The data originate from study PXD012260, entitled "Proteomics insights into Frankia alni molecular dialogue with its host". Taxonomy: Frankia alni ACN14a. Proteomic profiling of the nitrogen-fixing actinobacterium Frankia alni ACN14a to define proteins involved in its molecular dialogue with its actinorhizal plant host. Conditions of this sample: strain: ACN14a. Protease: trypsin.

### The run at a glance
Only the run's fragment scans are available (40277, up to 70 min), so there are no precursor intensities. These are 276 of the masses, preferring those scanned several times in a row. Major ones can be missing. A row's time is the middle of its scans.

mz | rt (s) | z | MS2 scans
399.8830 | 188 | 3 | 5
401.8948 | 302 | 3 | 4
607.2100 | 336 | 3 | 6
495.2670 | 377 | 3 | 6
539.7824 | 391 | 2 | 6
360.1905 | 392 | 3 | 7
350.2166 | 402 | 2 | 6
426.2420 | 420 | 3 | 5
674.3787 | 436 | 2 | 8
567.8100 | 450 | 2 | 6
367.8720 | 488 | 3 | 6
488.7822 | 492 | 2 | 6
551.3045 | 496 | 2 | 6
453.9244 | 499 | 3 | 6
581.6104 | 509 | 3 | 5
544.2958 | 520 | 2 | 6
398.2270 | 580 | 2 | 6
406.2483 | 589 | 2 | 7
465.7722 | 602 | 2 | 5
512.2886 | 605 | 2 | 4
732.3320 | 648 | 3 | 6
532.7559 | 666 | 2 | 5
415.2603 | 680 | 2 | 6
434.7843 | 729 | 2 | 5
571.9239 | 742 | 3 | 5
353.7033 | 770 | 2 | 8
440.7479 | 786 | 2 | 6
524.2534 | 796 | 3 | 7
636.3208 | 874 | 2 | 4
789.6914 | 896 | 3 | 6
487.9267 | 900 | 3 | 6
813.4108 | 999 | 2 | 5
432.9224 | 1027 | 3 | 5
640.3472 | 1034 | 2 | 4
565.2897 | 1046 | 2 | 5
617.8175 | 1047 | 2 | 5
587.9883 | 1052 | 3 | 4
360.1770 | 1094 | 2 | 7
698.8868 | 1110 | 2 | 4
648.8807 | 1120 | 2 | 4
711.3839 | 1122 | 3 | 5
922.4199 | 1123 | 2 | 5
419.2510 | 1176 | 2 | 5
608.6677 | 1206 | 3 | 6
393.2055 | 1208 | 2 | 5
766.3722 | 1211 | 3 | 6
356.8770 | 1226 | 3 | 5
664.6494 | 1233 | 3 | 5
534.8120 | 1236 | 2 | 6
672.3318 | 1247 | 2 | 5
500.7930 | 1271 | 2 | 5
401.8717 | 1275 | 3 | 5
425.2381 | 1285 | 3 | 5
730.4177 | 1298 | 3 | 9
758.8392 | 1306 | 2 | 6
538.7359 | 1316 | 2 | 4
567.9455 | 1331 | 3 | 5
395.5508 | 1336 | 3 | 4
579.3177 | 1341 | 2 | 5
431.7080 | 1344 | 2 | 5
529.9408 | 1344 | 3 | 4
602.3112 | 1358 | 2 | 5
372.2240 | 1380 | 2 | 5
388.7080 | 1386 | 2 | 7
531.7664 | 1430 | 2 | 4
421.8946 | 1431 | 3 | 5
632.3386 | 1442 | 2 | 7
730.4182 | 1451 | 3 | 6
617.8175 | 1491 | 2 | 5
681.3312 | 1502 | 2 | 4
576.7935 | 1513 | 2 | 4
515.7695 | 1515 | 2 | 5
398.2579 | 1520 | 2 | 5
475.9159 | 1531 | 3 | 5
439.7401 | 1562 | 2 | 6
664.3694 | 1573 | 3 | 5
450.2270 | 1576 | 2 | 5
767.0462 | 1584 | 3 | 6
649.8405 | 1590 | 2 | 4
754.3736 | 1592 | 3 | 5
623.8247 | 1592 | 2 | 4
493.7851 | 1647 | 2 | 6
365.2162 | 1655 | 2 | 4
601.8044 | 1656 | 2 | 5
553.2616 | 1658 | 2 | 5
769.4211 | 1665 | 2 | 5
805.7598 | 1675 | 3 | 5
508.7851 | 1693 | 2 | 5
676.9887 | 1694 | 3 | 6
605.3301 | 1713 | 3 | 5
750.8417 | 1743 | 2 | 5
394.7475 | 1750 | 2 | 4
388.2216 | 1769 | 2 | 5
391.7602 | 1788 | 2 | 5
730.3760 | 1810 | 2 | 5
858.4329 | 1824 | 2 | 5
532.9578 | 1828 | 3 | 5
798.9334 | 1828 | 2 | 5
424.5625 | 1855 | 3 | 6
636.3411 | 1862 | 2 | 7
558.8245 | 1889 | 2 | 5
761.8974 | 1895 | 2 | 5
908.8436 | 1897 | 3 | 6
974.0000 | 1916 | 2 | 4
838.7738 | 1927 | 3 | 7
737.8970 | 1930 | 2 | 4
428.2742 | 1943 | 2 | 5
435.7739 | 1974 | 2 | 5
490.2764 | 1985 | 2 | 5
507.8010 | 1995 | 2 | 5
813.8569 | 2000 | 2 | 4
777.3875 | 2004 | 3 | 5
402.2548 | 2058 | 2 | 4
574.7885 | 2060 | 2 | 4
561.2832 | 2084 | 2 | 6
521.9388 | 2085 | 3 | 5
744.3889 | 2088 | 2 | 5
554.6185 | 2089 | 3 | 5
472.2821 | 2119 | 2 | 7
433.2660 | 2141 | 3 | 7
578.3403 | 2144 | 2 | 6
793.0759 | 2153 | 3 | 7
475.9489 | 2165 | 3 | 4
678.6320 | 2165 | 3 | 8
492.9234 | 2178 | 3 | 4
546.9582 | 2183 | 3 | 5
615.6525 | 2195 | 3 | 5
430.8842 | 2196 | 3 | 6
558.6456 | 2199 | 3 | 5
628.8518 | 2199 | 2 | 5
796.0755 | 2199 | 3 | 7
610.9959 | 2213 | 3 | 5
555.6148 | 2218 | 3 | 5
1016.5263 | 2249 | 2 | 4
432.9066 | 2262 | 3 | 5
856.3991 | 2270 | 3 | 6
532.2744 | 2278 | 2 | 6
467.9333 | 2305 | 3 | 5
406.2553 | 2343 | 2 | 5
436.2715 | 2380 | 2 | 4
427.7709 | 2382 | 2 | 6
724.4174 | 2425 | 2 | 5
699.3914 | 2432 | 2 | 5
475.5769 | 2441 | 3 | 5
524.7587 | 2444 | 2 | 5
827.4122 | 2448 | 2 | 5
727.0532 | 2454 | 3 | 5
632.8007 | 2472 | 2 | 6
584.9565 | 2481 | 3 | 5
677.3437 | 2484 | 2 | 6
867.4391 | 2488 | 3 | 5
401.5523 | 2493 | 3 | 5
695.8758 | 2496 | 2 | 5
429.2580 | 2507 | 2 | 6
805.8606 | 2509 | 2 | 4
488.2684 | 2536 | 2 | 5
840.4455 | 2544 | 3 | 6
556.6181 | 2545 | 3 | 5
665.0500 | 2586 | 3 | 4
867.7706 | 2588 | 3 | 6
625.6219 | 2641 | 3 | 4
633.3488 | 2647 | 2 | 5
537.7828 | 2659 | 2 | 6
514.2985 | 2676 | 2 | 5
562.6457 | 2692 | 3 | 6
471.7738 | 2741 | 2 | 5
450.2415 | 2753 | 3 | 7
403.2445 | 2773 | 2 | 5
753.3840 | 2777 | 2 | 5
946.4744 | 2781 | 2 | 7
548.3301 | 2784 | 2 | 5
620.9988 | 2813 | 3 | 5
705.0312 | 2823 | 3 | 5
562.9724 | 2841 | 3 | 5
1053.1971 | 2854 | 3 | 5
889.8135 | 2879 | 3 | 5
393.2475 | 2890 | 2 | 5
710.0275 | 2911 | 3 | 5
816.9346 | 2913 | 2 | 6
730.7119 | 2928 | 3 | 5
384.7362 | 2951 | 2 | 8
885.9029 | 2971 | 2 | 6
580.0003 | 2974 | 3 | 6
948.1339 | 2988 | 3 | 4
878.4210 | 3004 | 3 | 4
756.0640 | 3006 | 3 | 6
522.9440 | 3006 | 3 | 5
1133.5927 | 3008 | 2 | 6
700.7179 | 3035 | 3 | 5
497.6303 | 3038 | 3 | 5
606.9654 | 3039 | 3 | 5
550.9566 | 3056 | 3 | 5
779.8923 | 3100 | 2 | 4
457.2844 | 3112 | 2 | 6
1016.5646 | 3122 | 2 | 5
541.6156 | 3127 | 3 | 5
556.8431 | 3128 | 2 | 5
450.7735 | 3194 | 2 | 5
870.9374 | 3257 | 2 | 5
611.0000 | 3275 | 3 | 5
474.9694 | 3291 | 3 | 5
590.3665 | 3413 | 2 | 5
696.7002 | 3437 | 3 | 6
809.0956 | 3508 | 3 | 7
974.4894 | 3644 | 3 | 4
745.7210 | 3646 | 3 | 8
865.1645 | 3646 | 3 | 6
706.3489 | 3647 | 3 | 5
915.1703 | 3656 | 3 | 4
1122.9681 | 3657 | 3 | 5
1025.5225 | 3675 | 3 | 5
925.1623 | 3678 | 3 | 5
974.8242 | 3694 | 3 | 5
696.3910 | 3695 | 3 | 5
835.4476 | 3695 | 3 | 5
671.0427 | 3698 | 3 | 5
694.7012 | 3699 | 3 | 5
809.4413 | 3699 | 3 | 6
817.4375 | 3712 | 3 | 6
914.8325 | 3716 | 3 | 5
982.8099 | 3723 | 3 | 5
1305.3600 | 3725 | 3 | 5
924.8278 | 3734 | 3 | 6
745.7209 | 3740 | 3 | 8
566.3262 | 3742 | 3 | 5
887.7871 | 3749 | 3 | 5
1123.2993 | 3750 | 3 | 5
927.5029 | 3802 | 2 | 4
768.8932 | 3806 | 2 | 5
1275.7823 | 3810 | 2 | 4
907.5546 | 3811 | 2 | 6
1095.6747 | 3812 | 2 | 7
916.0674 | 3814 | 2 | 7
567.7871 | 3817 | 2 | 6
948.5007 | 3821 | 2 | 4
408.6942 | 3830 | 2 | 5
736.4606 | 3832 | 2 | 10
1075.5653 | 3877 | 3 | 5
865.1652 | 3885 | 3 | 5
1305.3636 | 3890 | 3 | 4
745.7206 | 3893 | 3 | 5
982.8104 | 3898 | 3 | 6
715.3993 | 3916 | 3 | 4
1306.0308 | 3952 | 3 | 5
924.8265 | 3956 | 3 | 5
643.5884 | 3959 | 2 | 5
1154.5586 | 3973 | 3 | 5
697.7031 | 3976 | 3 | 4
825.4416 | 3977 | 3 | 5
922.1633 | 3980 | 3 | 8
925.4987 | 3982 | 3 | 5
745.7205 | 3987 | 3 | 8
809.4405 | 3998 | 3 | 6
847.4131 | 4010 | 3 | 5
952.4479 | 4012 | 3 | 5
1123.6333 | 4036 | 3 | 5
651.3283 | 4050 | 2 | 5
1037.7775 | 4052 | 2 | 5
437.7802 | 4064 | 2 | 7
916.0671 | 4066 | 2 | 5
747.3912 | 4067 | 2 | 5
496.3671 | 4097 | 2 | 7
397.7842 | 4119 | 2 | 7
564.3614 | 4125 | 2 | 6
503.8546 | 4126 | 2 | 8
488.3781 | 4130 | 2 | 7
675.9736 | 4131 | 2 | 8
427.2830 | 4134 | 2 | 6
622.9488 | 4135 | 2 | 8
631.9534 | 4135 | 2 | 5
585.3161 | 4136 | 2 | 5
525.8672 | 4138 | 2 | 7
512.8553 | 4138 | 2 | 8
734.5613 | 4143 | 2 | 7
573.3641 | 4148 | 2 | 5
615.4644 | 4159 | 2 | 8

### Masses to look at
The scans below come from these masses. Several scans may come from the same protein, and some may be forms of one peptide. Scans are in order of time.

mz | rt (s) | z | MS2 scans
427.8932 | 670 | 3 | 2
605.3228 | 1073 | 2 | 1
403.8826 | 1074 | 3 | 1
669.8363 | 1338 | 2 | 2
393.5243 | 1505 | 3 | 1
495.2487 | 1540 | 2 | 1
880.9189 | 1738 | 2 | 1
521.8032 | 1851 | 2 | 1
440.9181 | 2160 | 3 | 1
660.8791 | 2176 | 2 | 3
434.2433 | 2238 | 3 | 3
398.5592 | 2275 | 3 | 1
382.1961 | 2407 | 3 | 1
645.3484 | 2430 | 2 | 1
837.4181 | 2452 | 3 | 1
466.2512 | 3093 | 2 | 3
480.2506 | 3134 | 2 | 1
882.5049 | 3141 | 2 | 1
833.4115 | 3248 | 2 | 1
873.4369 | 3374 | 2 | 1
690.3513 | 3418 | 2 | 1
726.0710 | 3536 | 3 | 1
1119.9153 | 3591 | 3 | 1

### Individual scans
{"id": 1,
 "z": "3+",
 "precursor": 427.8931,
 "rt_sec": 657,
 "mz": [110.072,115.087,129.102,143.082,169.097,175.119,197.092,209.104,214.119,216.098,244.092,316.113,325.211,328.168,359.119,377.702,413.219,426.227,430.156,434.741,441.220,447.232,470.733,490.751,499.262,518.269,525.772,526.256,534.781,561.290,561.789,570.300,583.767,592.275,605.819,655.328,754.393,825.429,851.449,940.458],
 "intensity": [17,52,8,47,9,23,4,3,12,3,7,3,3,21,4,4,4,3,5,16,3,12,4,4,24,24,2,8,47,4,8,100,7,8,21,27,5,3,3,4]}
Candidates, best first: {"AAAAESALRHER": "99%"}
Protein: Uncharacterized protein (FRAAL2859, Q0RLV1)
Interpreted peaks:
y1	175.119
y3	441.220
y7++	434.741
y8++	499.262
y9++	534.781
y10++	570.300
y11++	605.819
b2	143.082
b3	214.119
y7-NH3	851.449
y7-NH3++	426.227
y8-NH3++	490.751
y9-H2O++	525.772
y10-H2O++	561.290
y10-NH3++	561.789
a2	115.087
Imm-H	110.072

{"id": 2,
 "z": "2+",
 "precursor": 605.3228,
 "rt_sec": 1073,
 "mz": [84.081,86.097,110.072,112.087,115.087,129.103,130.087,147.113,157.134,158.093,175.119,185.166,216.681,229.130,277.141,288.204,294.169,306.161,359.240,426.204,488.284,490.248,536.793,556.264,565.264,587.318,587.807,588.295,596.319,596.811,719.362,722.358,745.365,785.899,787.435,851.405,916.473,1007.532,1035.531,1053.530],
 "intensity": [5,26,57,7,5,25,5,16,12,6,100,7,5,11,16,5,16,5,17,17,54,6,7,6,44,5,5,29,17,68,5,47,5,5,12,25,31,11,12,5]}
Candidates, best first: {"HRELADEIAR": "99%"}
Protein: Uncharacterized protein (FRAAL2859, Q0RLV1)
Interpreted peaks:
y1	175.119
y3	359.240
y4	488.284
y7	787.435
y8	916.473
y9++	536.793
b2	294.169
b6	722.358
b7	851.405
b7++	426.204
b9	1035.531
y1-NH3	158.093
y2-NH3	229.130
b2-NH3	277.141
a9	1007.532
precursor-H2O++	596.319
precursor-NH3++	596.811
Imm-L/I	86.097
Imm-H	110.072
Imm-R-NH3	112.087

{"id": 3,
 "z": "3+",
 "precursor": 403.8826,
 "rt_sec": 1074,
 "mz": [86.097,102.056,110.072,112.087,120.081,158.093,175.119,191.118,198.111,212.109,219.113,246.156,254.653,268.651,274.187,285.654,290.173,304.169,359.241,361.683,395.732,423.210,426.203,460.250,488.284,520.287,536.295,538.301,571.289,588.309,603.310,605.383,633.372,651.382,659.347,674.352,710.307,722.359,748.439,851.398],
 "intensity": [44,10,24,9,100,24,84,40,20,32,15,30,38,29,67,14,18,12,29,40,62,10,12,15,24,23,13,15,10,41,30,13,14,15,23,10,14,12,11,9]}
Same neutral mass as scan 2, at another charge and at about the same time. Shared peaks include that scan's b6, b7, b7++, y1, y3 and y4.
Candidates, best first: {"HRELADEIAR": "99%"}
Protein: Uncharacterized protein (FRAAL2859, Q0RLV1)
Interpreted peaks:
y1	175.119
y2	246.156
y3	359.241
y4	488.284
y5	603.310
y6	674.352
b3	423.210
b3++	212.109
b4	536.295
b4++	268.651
b5++	304.169
b6	722.359
b6++	361.683
b7	851.398
b7++	426.203
y1-NH3	158.093
Imm-L/I	86.097
Imm-E	102.056
Imm-H	110.072
Imm-R-NH3	112.087

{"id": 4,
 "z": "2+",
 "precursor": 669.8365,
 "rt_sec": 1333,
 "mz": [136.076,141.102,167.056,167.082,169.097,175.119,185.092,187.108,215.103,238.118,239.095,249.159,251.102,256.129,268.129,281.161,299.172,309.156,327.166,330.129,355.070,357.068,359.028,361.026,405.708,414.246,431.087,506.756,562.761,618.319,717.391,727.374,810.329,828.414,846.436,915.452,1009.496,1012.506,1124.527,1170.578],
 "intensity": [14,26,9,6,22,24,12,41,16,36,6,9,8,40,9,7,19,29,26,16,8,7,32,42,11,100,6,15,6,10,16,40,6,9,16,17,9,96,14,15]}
Candidates, best first: {"APSAPSTPTDPAAR": "99%"}
Protein: Uncharacterized protein (FRAAL2859, Q0RLV1)
Interpreted peaks:
y1	175.119
y4	414.246
y7	727.374
y8	828.414
y9	915.452
y10	1012.506
y10++	506.756
y12	1170.578
b2	169.097
b3	256.129
b4	327.166
y8-H2O++	405.708
b3-H2O	238.118
b4-H2O	309.156
a2	141.102
a4	299.172
int(PS-H2O)	167.082
int(PS)	185.092
Further peaks fit a co-eluting peptide: DVDYEVEEGKR [z=2] - b2 215.103, b3 330.129, y5 618.319, y6 717.391, y7 846.436, y8 1009.496, y9 1124.527

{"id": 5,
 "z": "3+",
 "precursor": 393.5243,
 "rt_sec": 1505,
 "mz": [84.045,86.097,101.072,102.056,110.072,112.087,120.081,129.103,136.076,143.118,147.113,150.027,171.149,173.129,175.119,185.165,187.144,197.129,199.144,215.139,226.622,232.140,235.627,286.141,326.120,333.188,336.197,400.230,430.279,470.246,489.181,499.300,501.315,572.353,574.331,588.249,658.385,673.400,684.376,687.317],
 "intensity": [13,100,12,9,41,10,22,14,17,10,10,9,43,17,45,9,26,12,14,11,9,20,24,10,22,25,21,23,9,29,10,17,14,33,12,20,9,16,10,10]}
Candidates, best first: {"M(ox)EAFTIHTGR": "99%"}
Protein: 3-isopropylmalate dehydratase small subunit (leuD, Q0RDK8)
Interpreted peaks:
y1	175.119
y2	232.140
y3	333.188
y4	470.246
y4++	235.627
y6	684.376
y4-H2O++	226.622
int(TI-CO)	187.144
int(TI-H2O)	197.129
int(TI)	215.139
Imm-E-H2O	84.045
Imm-L/I	86.097
Imm-E	102.056
Imm-H	110.072
Imm-R-NH3	112.087
Imm-F	120.081

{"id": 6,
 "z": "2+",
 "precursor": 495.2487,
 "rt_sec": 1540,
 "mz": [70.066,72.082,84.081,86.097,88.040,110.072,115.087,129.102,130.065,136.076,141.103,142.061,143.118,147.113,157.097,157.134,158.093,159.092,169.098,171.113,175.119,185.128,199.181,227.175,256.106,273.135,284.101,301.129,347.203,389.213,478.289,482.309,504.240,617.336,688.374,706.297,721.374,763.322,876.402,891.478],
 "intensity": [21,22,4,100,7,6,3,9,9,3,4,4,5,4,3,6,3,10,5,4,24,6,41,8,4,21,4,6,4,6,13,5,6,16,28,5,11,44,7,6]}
Candidates, best first: {"ILGSDDVDR": "99%"}
Protein: Uncharacterized protein (FRAAL2859, Q0RLV1)
Interpreted peaks:
y1	175.119
y3	389.213
y4	504.240
y6	706.297
y7	763.322
y8	876.402
b2	227.175
y1-NH3	158.093
y5-H2O++	301.129
a2	199.181
int(LG-CO)	143.118
int(LG)	171.113
Imm-V	72.082
Imm-L/I	86.097
Imm-D	88.040

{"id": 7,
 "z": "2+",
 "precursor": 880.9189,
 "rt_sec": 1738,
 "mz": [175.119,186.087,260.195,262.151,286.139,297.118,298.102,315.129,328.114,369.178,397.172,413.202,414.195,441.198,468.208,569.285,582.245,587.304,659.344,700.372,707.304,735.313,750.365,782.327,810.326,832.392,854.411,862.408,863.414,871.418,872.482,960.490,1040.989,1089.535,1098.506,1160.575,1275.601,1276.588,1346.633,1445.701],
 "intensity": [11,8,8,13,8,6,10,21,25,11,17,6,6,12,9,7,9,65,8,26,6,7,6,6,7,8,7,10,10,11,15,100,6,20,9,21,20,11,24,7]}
Candidates, best first: {"QGEVADAEPYPASAAQR selected as M+1": "99%"}
Protein: Uncharacterized protein (FRAAL2859, Q0RLV1)
Interpreted peaks:
y1	175.119
y7	700.372
y9	960.490
y10	1089.535
y11	1160.575
y12	1275.601
y13	1346.633
y14	1445.701
b2	186.087
b3	315.129
b4	414.195
b3-H2O	297.118
b3-NH3	298.102
b4-NH3	397.172
b5-NH3	468.208
b6-H2O	582.245
b8-H2O	782.327
precursor-H2O++	871.418
int(GEV)	286.139

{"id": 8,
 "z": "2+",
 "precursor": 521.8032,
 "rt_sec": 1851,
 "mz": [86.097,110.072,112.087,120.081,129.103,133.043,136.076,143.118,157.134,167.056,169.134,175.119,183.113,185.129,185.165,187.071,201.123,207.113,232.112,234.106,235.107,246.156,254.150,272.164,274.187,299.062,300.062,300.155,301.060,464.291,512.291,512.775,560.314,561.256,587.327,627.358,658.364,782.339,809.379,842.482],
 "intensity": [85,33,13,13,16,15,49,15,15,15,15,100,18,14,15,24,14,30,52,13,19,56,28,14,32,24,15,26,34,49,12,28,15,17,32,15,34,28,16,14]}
Candidates, best first: {"VTALAGGIGGAR": "99%"}
Protein: 2-phospho-L-lactate transferase (FRAAL1260, Q0RR99)
Interpreted peaks:
y1	175.119
y2	246.156
y7	587.327
y8	658.364
y10	842.482
b2	201.123
b3	272.164
b2-H2O	183.113
b3-H2O	254.150
Imm-L/I	86.097
Imm-R-NH3	112.087

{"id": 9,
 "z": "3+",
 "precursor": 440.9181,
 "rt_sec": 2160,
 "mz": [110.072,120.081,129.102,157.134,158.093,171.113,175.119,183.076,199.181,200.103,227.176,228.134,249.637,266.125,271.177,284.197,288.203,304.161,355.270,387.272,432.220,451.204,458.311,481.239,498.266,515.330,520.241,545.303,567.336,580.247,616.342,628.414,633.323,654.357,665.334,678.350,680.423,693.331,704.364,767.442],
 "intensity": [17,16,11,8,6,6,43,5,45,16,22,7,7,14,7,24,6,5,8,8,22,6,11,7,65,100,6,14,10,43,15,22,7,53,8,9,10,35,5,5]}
Candidates, best first: {"HQQGEIIGAVLR": "99%"}
Protein: Uncharacterized protein (FRAAL2859, Q0RLV1)
Interpreted peaks:
y1	175.119
y2	288.203
y3	387.272
y4	458.311
y5	515.330
y6	628.414
b2	266.125
b4	451.204
b5	580.247
b6	693.331
b8++	432.220
y1-NH3	158.093
y2-NH3	271.177
a6	665.334
int(IG)	171.113
int(II-CO)	199.181
int(II)	227.176
int(GAV)	228.134
int(IIG)	284.197
Imm-H	110.072
Further peaks fit a co-eluting peptide: KFDELAAIQER [z=3] - y2 304.161, b4 520.241, y4 545.303, y5 616.342, b5 633.323, b6 704.364

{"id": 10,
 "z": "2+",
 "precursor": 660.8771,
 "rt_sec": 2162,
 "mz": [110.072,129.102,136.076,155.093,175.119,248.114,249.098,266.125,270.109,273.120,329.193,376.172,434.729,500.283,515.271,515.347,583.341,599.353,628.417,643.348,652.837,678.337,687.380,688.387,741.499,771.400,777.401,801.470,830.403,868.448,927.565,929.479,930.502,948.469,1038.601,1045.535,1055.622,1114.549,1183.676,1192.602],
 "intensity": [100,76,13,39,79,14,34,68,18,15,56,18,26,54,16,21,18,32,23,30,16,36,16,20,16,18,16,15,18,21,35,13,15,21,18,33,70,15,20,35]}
The same neutral mass as scan 9, in a different charge state and at about the same time. The peaks in common include that scan's b2, y1 and y6.
Candidates, best first: {"HQQGEIIGAVLR": "90%"}
Protein: Uncharacterized protein (FRAAL2859, Q0RLV1)
Interpreted peaks:
y1	175.119
y6	628.417
y7	741.499
y9	927.565
y10	1055.622
y11	1183.676
b2	266.125
y10-NH3	1038.601
y11-H2O++	583.341
b2-H2O	248.114
b2-NH3	249.098
b3-H2O	376.172
Imm-H	110.072

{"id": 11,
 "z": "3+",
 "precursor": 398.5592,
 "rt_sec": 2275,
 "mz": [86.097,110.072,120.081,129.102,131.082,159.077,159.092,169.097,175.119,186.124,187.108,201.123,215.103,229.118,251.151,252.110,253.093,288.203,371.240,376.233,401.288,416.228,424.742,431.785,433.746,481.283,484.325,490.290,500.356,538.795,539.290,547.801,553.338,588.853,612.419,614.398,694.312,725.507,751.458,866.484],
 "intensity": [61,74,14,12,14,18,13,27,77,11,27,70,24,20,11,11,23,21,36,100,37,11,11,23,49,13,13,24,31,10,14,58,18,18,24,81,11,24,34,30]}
Candidates, best first: {"VDLDHNVLIR": "99%"}
Protein: Peroxynitrite isomerase (FRAAL0948, Q0RS51)
Interpreted peaks:
y1	175.119
y2	288.203
y3	401.288
y4	500.356
y5	614.398
y6	751.458
y6++	376.233
y7	866.484
y7++	433.746
y8++	490.290
y9++	547.801
b2	215.103
b6	694.312
y7-H2O++	424.742
y8-H2O++	481.283
y9-H2O++	538.795
y9-NH3++	539.290
a2	187.108
int(DL-CO)	201.123
int(DL)	229.118
int(HN)	252.110
int(DH)	253.093
Imm-L/I	86.097
Imm-H	110.072

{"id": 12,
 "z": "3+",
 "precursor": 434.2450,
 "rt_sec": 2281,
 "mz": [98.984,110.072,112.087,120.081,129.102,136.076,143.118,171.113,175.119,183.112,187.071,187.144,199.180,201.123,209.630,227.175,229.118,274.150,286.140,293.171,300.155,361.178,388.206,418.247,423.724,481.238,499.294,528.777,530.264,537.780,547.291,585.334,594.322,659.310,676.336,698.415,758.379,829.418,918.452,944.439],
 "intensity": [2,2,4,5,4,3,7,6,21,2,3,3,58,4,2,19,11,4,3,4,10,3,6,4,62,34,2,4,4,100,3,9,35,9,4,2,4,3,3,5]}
Candidates, best first: {"LLLDAVEESRR": "99%"}
Protein: Uncharacterized protein (FRAAL2859, Q0RLV1)
Interpreted peaks:
y1	175.119
y3	418.247
y3++	209.630
y4	547.291
y4++	274.150
y5	676.336
y6++	388.206
y7++	423.724
y8++	481.238
y9++	537.780
y10++	594.322
b2	227.175
y4-NH3	530.264
y5-NH3	659.310
y6-NH3	758.379
y7-NH3	829.418
y8-NH3	944.439
y9-H2O++	528.777
a2	199.180
int(AV-CO)	143.118
int(AV)	171.113
int(DA)	187.071
int(LD-CO)	201.123
int(LD)	229.118
int(DAV)	286.140
int(LDA)	300.155
Imm-R-NH3	112.087

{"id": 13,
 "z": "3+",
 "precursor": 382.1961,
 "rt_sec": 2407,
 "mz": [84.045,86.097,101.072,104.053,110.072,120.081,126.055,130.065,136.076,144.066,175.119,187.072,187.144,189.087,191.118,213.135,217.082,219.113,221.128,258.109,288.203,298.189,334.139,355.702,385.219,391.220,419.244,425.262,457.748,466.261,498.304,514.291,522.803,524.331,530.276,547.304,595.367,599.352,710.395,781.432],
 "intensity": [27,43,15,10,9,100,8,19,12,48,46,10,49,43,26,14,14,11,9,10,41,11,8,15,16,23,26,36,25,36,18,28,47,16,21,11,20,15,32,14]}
Candidates, best first: {"DTFADAVHLR": "99%"}
Protein: Terpene synthase (FRAAL6507, Q0RBQ4)
Interpreted peaks:
y1	175.119
y2	288.203
y3	425.262
y3++	213.135
y4	524.331
y5	595.367
y5++	298.189
y6	710.395
y6++	355.702
y7	781.432
y7++	391.220
b2	217.082
a2	189.087
int(AD)	187.072
int(FA-CO)	191.118
int(FA)	219.113
int(ADA)	258.109
int(FAD)	334.139
Imm-L/I	86.097
Imm-H	110.072
Imm-F	120.081

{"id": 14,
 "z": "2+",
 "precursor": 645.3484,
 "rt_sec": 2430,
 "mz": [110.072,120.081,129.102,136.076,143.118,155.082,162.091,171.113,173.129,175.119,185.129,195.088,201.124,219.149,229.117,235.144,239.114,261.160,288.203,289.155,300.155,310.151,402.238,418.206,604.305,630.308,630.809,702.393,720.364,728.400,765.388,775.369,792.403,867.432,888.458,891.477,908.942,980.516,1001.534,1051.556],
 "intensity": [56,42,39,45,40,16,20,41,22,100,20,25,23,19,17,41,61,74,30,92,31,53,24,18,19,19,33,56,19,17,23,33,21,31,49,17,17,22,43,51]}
Candidates, best first: {"AVEVVNALM(ox)TAR": "90%"}
Protein: Terpene synthase (FRAAL6507, Q0RBQ4)
Interpreted peaks:
y1	175.119
y7	792.403
y8	891.477
b2	171.113
b3	300.155
a2	143.118

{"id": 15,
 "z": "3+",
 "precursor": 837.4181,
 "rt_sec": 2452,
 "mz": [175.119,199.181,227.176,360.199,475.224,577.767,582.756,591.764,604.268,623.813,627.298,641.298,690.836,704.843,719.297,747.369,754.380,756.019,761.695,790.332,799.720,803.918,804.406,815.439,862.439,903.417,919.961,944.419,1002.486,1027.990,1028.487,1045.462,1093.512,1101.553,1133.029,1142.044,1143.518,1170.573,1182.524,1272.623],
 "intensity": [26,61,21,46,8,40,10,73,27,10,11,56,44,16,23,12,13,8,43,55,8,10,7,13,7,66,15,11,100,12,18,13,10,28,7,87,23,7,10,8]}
Candidates, best first: {"LLPMTDDRVETHVVIADEDGQR selected as M+1": "99%"}
Protein: 2-phospho-L-lactate transferase (FRAAL1260, Q0RR99)
Interpreted peaks:
y1	175.119
y3	360.199
y4	475.224
y5	604.268
y6	719.297
y7	790.332
y8	903.417
y9	1002.486
y10	1101.553
y15++	862.439
y16++	919.961
y18++	1027.990
y19++	1093.512
y20++	1142.044
y20+++	761.695
b2	227.176
b10	1170.573
b12++	704.843
b13++	754.380
b14++	803.918
y20-H2O++	1133.029
a2	199.181
y18++ 13C	1028.487

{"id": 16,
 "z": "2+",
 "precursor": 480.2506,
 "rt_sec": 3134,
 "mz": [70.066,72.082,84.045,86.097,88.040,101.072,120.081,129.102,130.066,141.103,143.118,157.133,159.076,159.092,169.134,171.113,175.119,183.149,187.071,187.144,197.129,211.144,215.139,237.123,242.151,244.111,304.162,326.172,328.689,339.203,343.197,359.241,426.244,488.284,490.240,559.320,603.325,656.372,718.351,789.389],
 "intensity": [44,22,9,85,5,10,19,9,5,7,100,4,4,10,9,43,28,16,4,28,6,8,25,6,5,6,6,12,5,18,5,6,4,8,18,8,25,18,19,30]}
Candidates, best first: {"GLADLWER": "99%"}
Protein: Terpene synthase (FRAAL6507, Q0RBQ4)
Interpreted peaks:
y1	175.119
y2	304.162
y3	490.240
y4	603.325
y5	718.351
y6	789.389
b2	171.113
b3	242.151
a2	143.118
int(AD-CO)	159.076
int(AD)	187.071
Imm-E-H2O	84.045
Imm-L/I	86.097
Imm-D	88.040
Imm-W	159.092
Further peaks fit a co-eluting peptide: TLIPLDQPAELAR [z=3] - b2 215.139, y3 359.241, y4 488.284, y5 559.320, y6 656.372

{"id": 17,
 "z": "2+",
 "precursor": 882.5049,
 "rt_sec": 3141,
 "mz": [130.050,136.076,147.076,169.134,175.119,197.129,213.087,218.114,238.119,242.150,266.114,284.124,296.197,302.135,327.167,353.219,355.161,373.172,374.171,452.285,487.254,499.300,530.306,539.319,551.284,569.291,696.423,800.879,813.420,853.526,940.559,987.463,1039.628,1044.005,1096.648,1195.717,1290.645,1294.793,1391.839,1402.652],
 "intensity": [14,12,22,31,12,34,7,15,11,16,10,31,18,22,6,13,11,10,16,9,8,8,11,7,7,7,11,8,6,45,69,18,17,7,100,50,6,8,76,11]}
Candidates, best first: {"ETAAPVVGVSPIIGGAAVR": "99%"}
Protein: 2-phospho-L-lactate transferase (FRAAL1260, Q0RR99)
Interpreted peaks:
y1	175.119
y6	530.306
y9	853.526
y10	940.559
y11	1039.628
y12	1096.648
y13	1195.717
y14	1294.793
y15	1391.839
y15++	696.423
b3	302.135
b4	373.172
b6	569.291
b2-H2O	213.087
b3-H2O	284.124
b4-H2O	355.161
b6-H2O	551.284
int(PV-CO)	169.134
int(PV)	197.129
int(PVV)	296.197
int(PVVG)	353.219
int(PVVGV)	452.285
int(PVVGVS)	539.319
Further peaks fit a co-eluting peptide: AAVVDQFDTLGHVSNLYANEPQVR [z=3] - b3 242.150, y4 499.300, y7 813.420, y11 1290.645

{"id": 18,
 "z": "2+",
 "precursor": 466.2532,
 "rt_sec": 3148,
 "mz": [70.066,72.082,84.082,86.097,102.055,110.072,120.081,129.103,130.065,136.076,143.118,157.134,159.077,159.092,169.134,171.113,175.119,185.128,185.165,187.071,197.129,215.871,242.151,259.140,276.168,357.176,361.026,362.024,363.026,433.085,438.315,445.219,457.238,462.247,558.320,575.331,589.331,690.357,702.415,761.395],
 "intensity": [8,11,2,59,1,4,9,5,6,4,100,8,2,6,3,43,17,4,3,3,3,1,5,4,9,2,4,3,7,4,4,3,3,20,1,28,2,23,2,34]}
Candidates, best first: {"GLADLWTR": "99%"}
Protein: Terpene synthase (FRAAL6507, Q0RBQ4)
Interpreted peaks:
y1	175.119
y2	276.168
y3	462.247
y4	575.331
y5	690.357
y6	761.395
b2	171.113
b3	242.151
b4	357.176
y2-NH3	259.140
y3-NH3	445.219
a2	143.118
int(LA-CO)	157.134
int(AD-CO)	159.077
int(LA)	185.128
int(AD)	187.071
Imm-L/I	86.097
Imm-W	159.092

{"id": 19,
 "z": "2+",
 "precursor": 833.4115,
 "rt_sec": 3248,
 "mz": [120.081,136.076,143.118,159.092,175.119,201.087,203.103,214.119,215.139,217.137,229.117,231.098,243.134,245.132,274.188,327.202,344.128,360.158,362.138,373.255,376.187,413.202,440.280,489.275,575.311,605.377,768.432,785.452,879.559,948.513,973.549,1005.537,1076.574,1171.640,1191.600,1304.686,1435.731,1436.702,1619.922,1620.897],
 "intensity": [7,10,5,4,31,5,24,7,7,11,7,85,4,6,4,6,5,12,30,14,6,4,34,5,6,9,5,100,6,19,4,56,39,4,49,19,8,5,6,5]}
Candidates, best first: {"TEMLDAGYPLSDVVR": "99%"}
Protein: 2-phospho-L-lactate transferase (FRAAL1260, Q0RR99)
Interpreted peaks:
y1	175.119
y2	274.188
y3	373.255
y5	575.311
y7	785.452
y8	948.513
y9	1005.537
y10	1076.574
y11	1191.600
y12	1304.686
y13	1435.731
b2	231.098
b3	362.138
y7-NH3	768.432
b3-H2O	344.128
a2	203.103
int(ML-CO)	217.137
int(LD)	229.117
int(ML)	245.132
int(MLD)	360.158
int(PLSD)	413.202
Imm-Y	136.076

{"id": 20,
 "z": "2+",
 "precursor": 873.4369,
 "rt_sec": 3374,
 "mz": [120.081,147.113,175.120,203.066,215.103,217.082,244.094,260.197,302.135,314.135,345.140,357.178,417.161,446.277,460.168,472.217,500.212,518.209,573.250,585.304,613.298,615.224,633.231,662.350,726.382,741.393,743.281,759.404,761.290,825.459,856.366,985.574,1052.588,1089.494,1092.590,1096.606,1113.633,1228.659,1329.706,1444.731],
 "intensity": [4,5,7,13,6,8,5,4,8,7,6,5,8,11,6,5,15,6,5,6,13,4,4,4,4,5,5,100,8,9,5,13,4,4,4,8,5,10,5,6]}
Candidates, best first: {"SDVDTDQIIPSEWLK": "99%"}
Protein: 3-isopropylmalate dehydratase small subunit (leuD, Q0RDK8)
Interpreted peaks:
y1	147.113
y2	260.197
y3	446.277
y5	662.350
y6	759.404
y8	985.574
y9	1113.633
y10	1228.659
y11	1329.706
y12	1444.731
b2	203.066
b3	302.135
b4	417.161
b5	518.209
b6	633.231
b7	761.290
y6-H2O	741.393
y9-NH3	1096.606
b6-H2O	615.224
b7-H2O	743.281
b8-H2O	856.366
int(DV)	215.103
int(DT)	217.082
int(DQ)	244.094
int(PSE)	314.135
int(TDQ)	345.140
int(DQI)	357.178
int(DTDQ)	460.168
int(PSEW)	500.212
int(PSEWL)	613.298

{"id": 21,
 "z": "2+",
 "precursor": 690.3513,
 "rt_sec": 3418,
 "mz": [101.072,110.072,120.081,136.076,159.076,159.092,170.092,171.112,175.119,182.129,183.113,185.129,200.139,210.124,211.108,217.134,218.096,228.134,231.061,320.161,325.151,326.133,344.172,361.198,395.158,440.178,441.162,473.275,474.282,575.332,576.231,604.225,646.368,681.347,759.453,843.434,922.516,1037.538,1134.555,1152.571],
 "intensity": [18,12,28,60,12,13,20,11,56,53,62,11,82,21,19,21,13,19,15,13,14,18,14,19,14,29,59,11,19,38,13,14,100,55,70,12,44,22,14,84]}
Candidates, best first: {"QVDDYLATLWR": "99%"}
Protein: Uncharacterized protein (FRAAL2859, Q0RLV1)
Interpreted peaks:
y1	175.119
y2	361.198
y3	474.282
y4	575.332
y5	646.368
y6	759.453
y7	922.516
y8	1037.538
y9	1152.571
b2	228.134
y2-NH3	344.172
y9-H2O	1134.555
b2-H2O	210.124
b2-NH3	211.108
b3-H2O	325.151
b3-NH3	326.133
b4-H2O	440.178
b4-NH3	441.162
b5-NH3	604.225
a1	101.072
a2	200.139
precursor-H2O++	681.347
int(LA)	185.129
int(DD)	231.061
Imm-Y	136.076
Imm-W	159.092

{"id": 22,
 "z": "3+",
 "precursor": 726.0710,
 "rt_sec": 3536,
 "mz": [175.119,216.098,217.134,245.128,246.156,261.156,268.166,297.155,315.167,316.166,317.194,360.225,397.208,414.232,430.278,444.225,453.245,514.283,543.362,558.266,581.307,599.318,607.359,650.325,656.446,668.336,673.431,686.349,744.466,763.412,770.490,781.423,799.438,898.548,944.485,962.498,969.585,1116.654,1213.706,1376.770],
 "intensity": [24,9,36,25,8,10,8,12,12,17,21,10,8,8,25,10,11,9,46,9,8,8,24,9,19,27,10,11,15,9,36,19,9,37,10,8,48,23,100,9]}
Candidates, best first: unassigned

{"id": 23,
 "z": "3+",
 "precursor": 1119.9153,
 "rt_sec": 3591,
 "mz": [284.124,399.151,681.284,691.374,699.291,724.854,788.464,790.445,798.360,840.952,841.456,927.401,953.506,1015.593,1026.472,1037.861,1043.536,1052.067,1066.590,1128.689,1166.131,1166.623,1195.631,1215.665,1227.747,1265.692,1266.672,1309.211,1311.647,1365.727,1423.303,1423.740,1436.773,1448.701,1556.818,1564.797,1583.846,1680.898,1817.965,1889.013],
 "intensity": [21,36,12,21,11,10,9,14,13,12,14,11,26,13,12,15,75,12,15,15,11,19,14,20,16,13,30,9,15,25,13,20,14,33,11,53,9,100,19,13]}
Candidates, best first: {"VQPGEDGGSVVEVTLAHPFGIAEIYVGTVTGTR selected as M+2": "55%", "VQ(deam)PGEDGGSVVEVTLAHPFGIAEIYVGTVTGTR selected as M+1": "45%"}
Either deamidation, or the instrument picked a heavier isotope.
Protein: Peroxynitrite isomerase (FRAAL0948, Q0RS51)
Interpreted peaks (top candidate):
y7	691.374
y8	790.445
y9	953.506
y10	1066.590
y11	1195.631
y12	1266.672
y14	1436.773
y15	1583.846
y16	1680.898
y16++	840.952
y17	1817.965
y20++	1052.067
y22++	1166.131
y23++	1215.665
y27++	1365.727
y31++	1564.797
y31+++	1043.536
int(PGE)	284.124
int(PGED)	399.151
y16++ 13C	841.456
y22++ 13C	1166.623

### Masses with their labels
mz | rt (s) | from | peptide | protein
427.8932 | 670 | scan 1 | AAAAESALRHER | Uncharacterized protein (Q0RLV1)
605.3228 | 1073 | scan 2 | HRELADEIAR | Uncharacterized protein (Q0RLV1)
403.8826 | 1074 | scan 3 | HRELADEIAR | Uncharacterized protein (Q0RLV1)
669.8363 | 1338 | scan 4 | APSAPSTPTDPAAR | Uncharacterized protein (Q0RLV1)
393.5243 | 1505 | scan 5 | M(ox)EAFTIHTGR | leuD
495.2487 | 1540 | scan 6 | ILGSDDVDR | Uncharacterized protein (Q0RLV1)
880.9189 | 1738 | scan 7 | QGEVADAEPYPASAAQR selected as M+1 | Uncharacterized protein (Q0RLV1)
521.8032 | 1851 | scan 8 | VTALAGGIGGAR | 2-phospho-L-lactate transferase (Q0RR99)
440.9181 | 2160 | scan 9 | HQQGEIIGAVLR | Uncharacterized protein (Q0RLV1)
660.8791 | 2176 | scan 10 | HQQGEIIGAVLR | Uncharacterized protein (Q0RLV1)
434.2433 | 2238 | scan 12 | LLLDAVEESRR | Uncharacterized protein (Q0RLV1)
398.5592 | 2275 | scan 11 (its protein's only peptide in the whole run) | VDLDHNVLIR | FRAAL0948 (rests on one peptide)
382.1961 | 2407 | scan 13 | DTFADAVHLR | Terpene synthase (Q0RBQ4)
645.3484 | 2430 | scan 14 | AVEVVNALM(ox)TAR | Terpene synthase (Q0RBQ4)
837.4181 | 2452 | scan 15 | LLPMTDDRVETHVVIADEDGQR selected as M+1 | 2-phospho-L-lactate transferase (Q0RR99)
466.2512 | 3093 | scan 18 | GLADLWTR | Terpene synthase (Q0RBQ4)
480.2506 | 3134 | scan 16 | GLADLWER | Terpene synthase (Q0RBQ4)
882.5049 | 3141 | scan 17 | ETAAPVVGVSPIIGGAAVR | 2-phospho-L-lactate transferase (Q0RR99)
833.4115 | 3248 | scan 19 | TEMLDAGYPLSDVVR | 2-phospho-L-lactate transferase (Q0RR99)
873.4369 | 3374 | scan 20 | SDVDTDQIIPSEWLK | leuD
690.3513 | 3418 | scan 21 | QVDDYLATLWR | Uncharacterized protein (Q0RLV1)
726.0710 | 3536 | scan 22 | not assigned | -
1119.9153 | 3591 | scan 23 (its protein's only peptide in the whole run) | VQPGEDGGSVVEVTLAHPFGIAEIYVGTVTGTR selected as M+2 (uncertain) | FRAAL0948 (rests on one peptide)

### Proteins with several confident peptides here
- Scans 1, 2, 3, 4, 6, 7, 9, 10, 12 and 21: 8 peptides of Uncharacterized protein (FRAAL2859, Q0RLV1). These scans cover residues 30-40, 49-60, 130-140, 146-155, 165-176, 180-188, 258-271 and 457-473 of its 500 residues.
- Scans 5 and 20: 2 peptides of 3-isopropylmalate dehydratase small subunit (leuD, Q0RDK8). These scans cover residues 1-10 and 17-31 of its 195 residues.
- Scans 8, 15, 17 and 19: 4 peptides of 2-phospho-L-lactate transferase (FRAAL1260, Q0RR99). These scans cover residues 9-20, 109-123, 135-156 and 226-244 of its 362 residues.
- Scans 11 and 23: 2 peptides of Peroxynitrite isomerase (FRAAL0948, Q0RS51). These scans cover residues 57-99 of its 147 residues.
- Scans 13, 14, 16 and 18: 4 peptides of Terpene synthase (FRAAL6507, Q0RBQ4). These scans cover residues 132-139, 221-230, 527-534 and 659-670 of its 758 residues.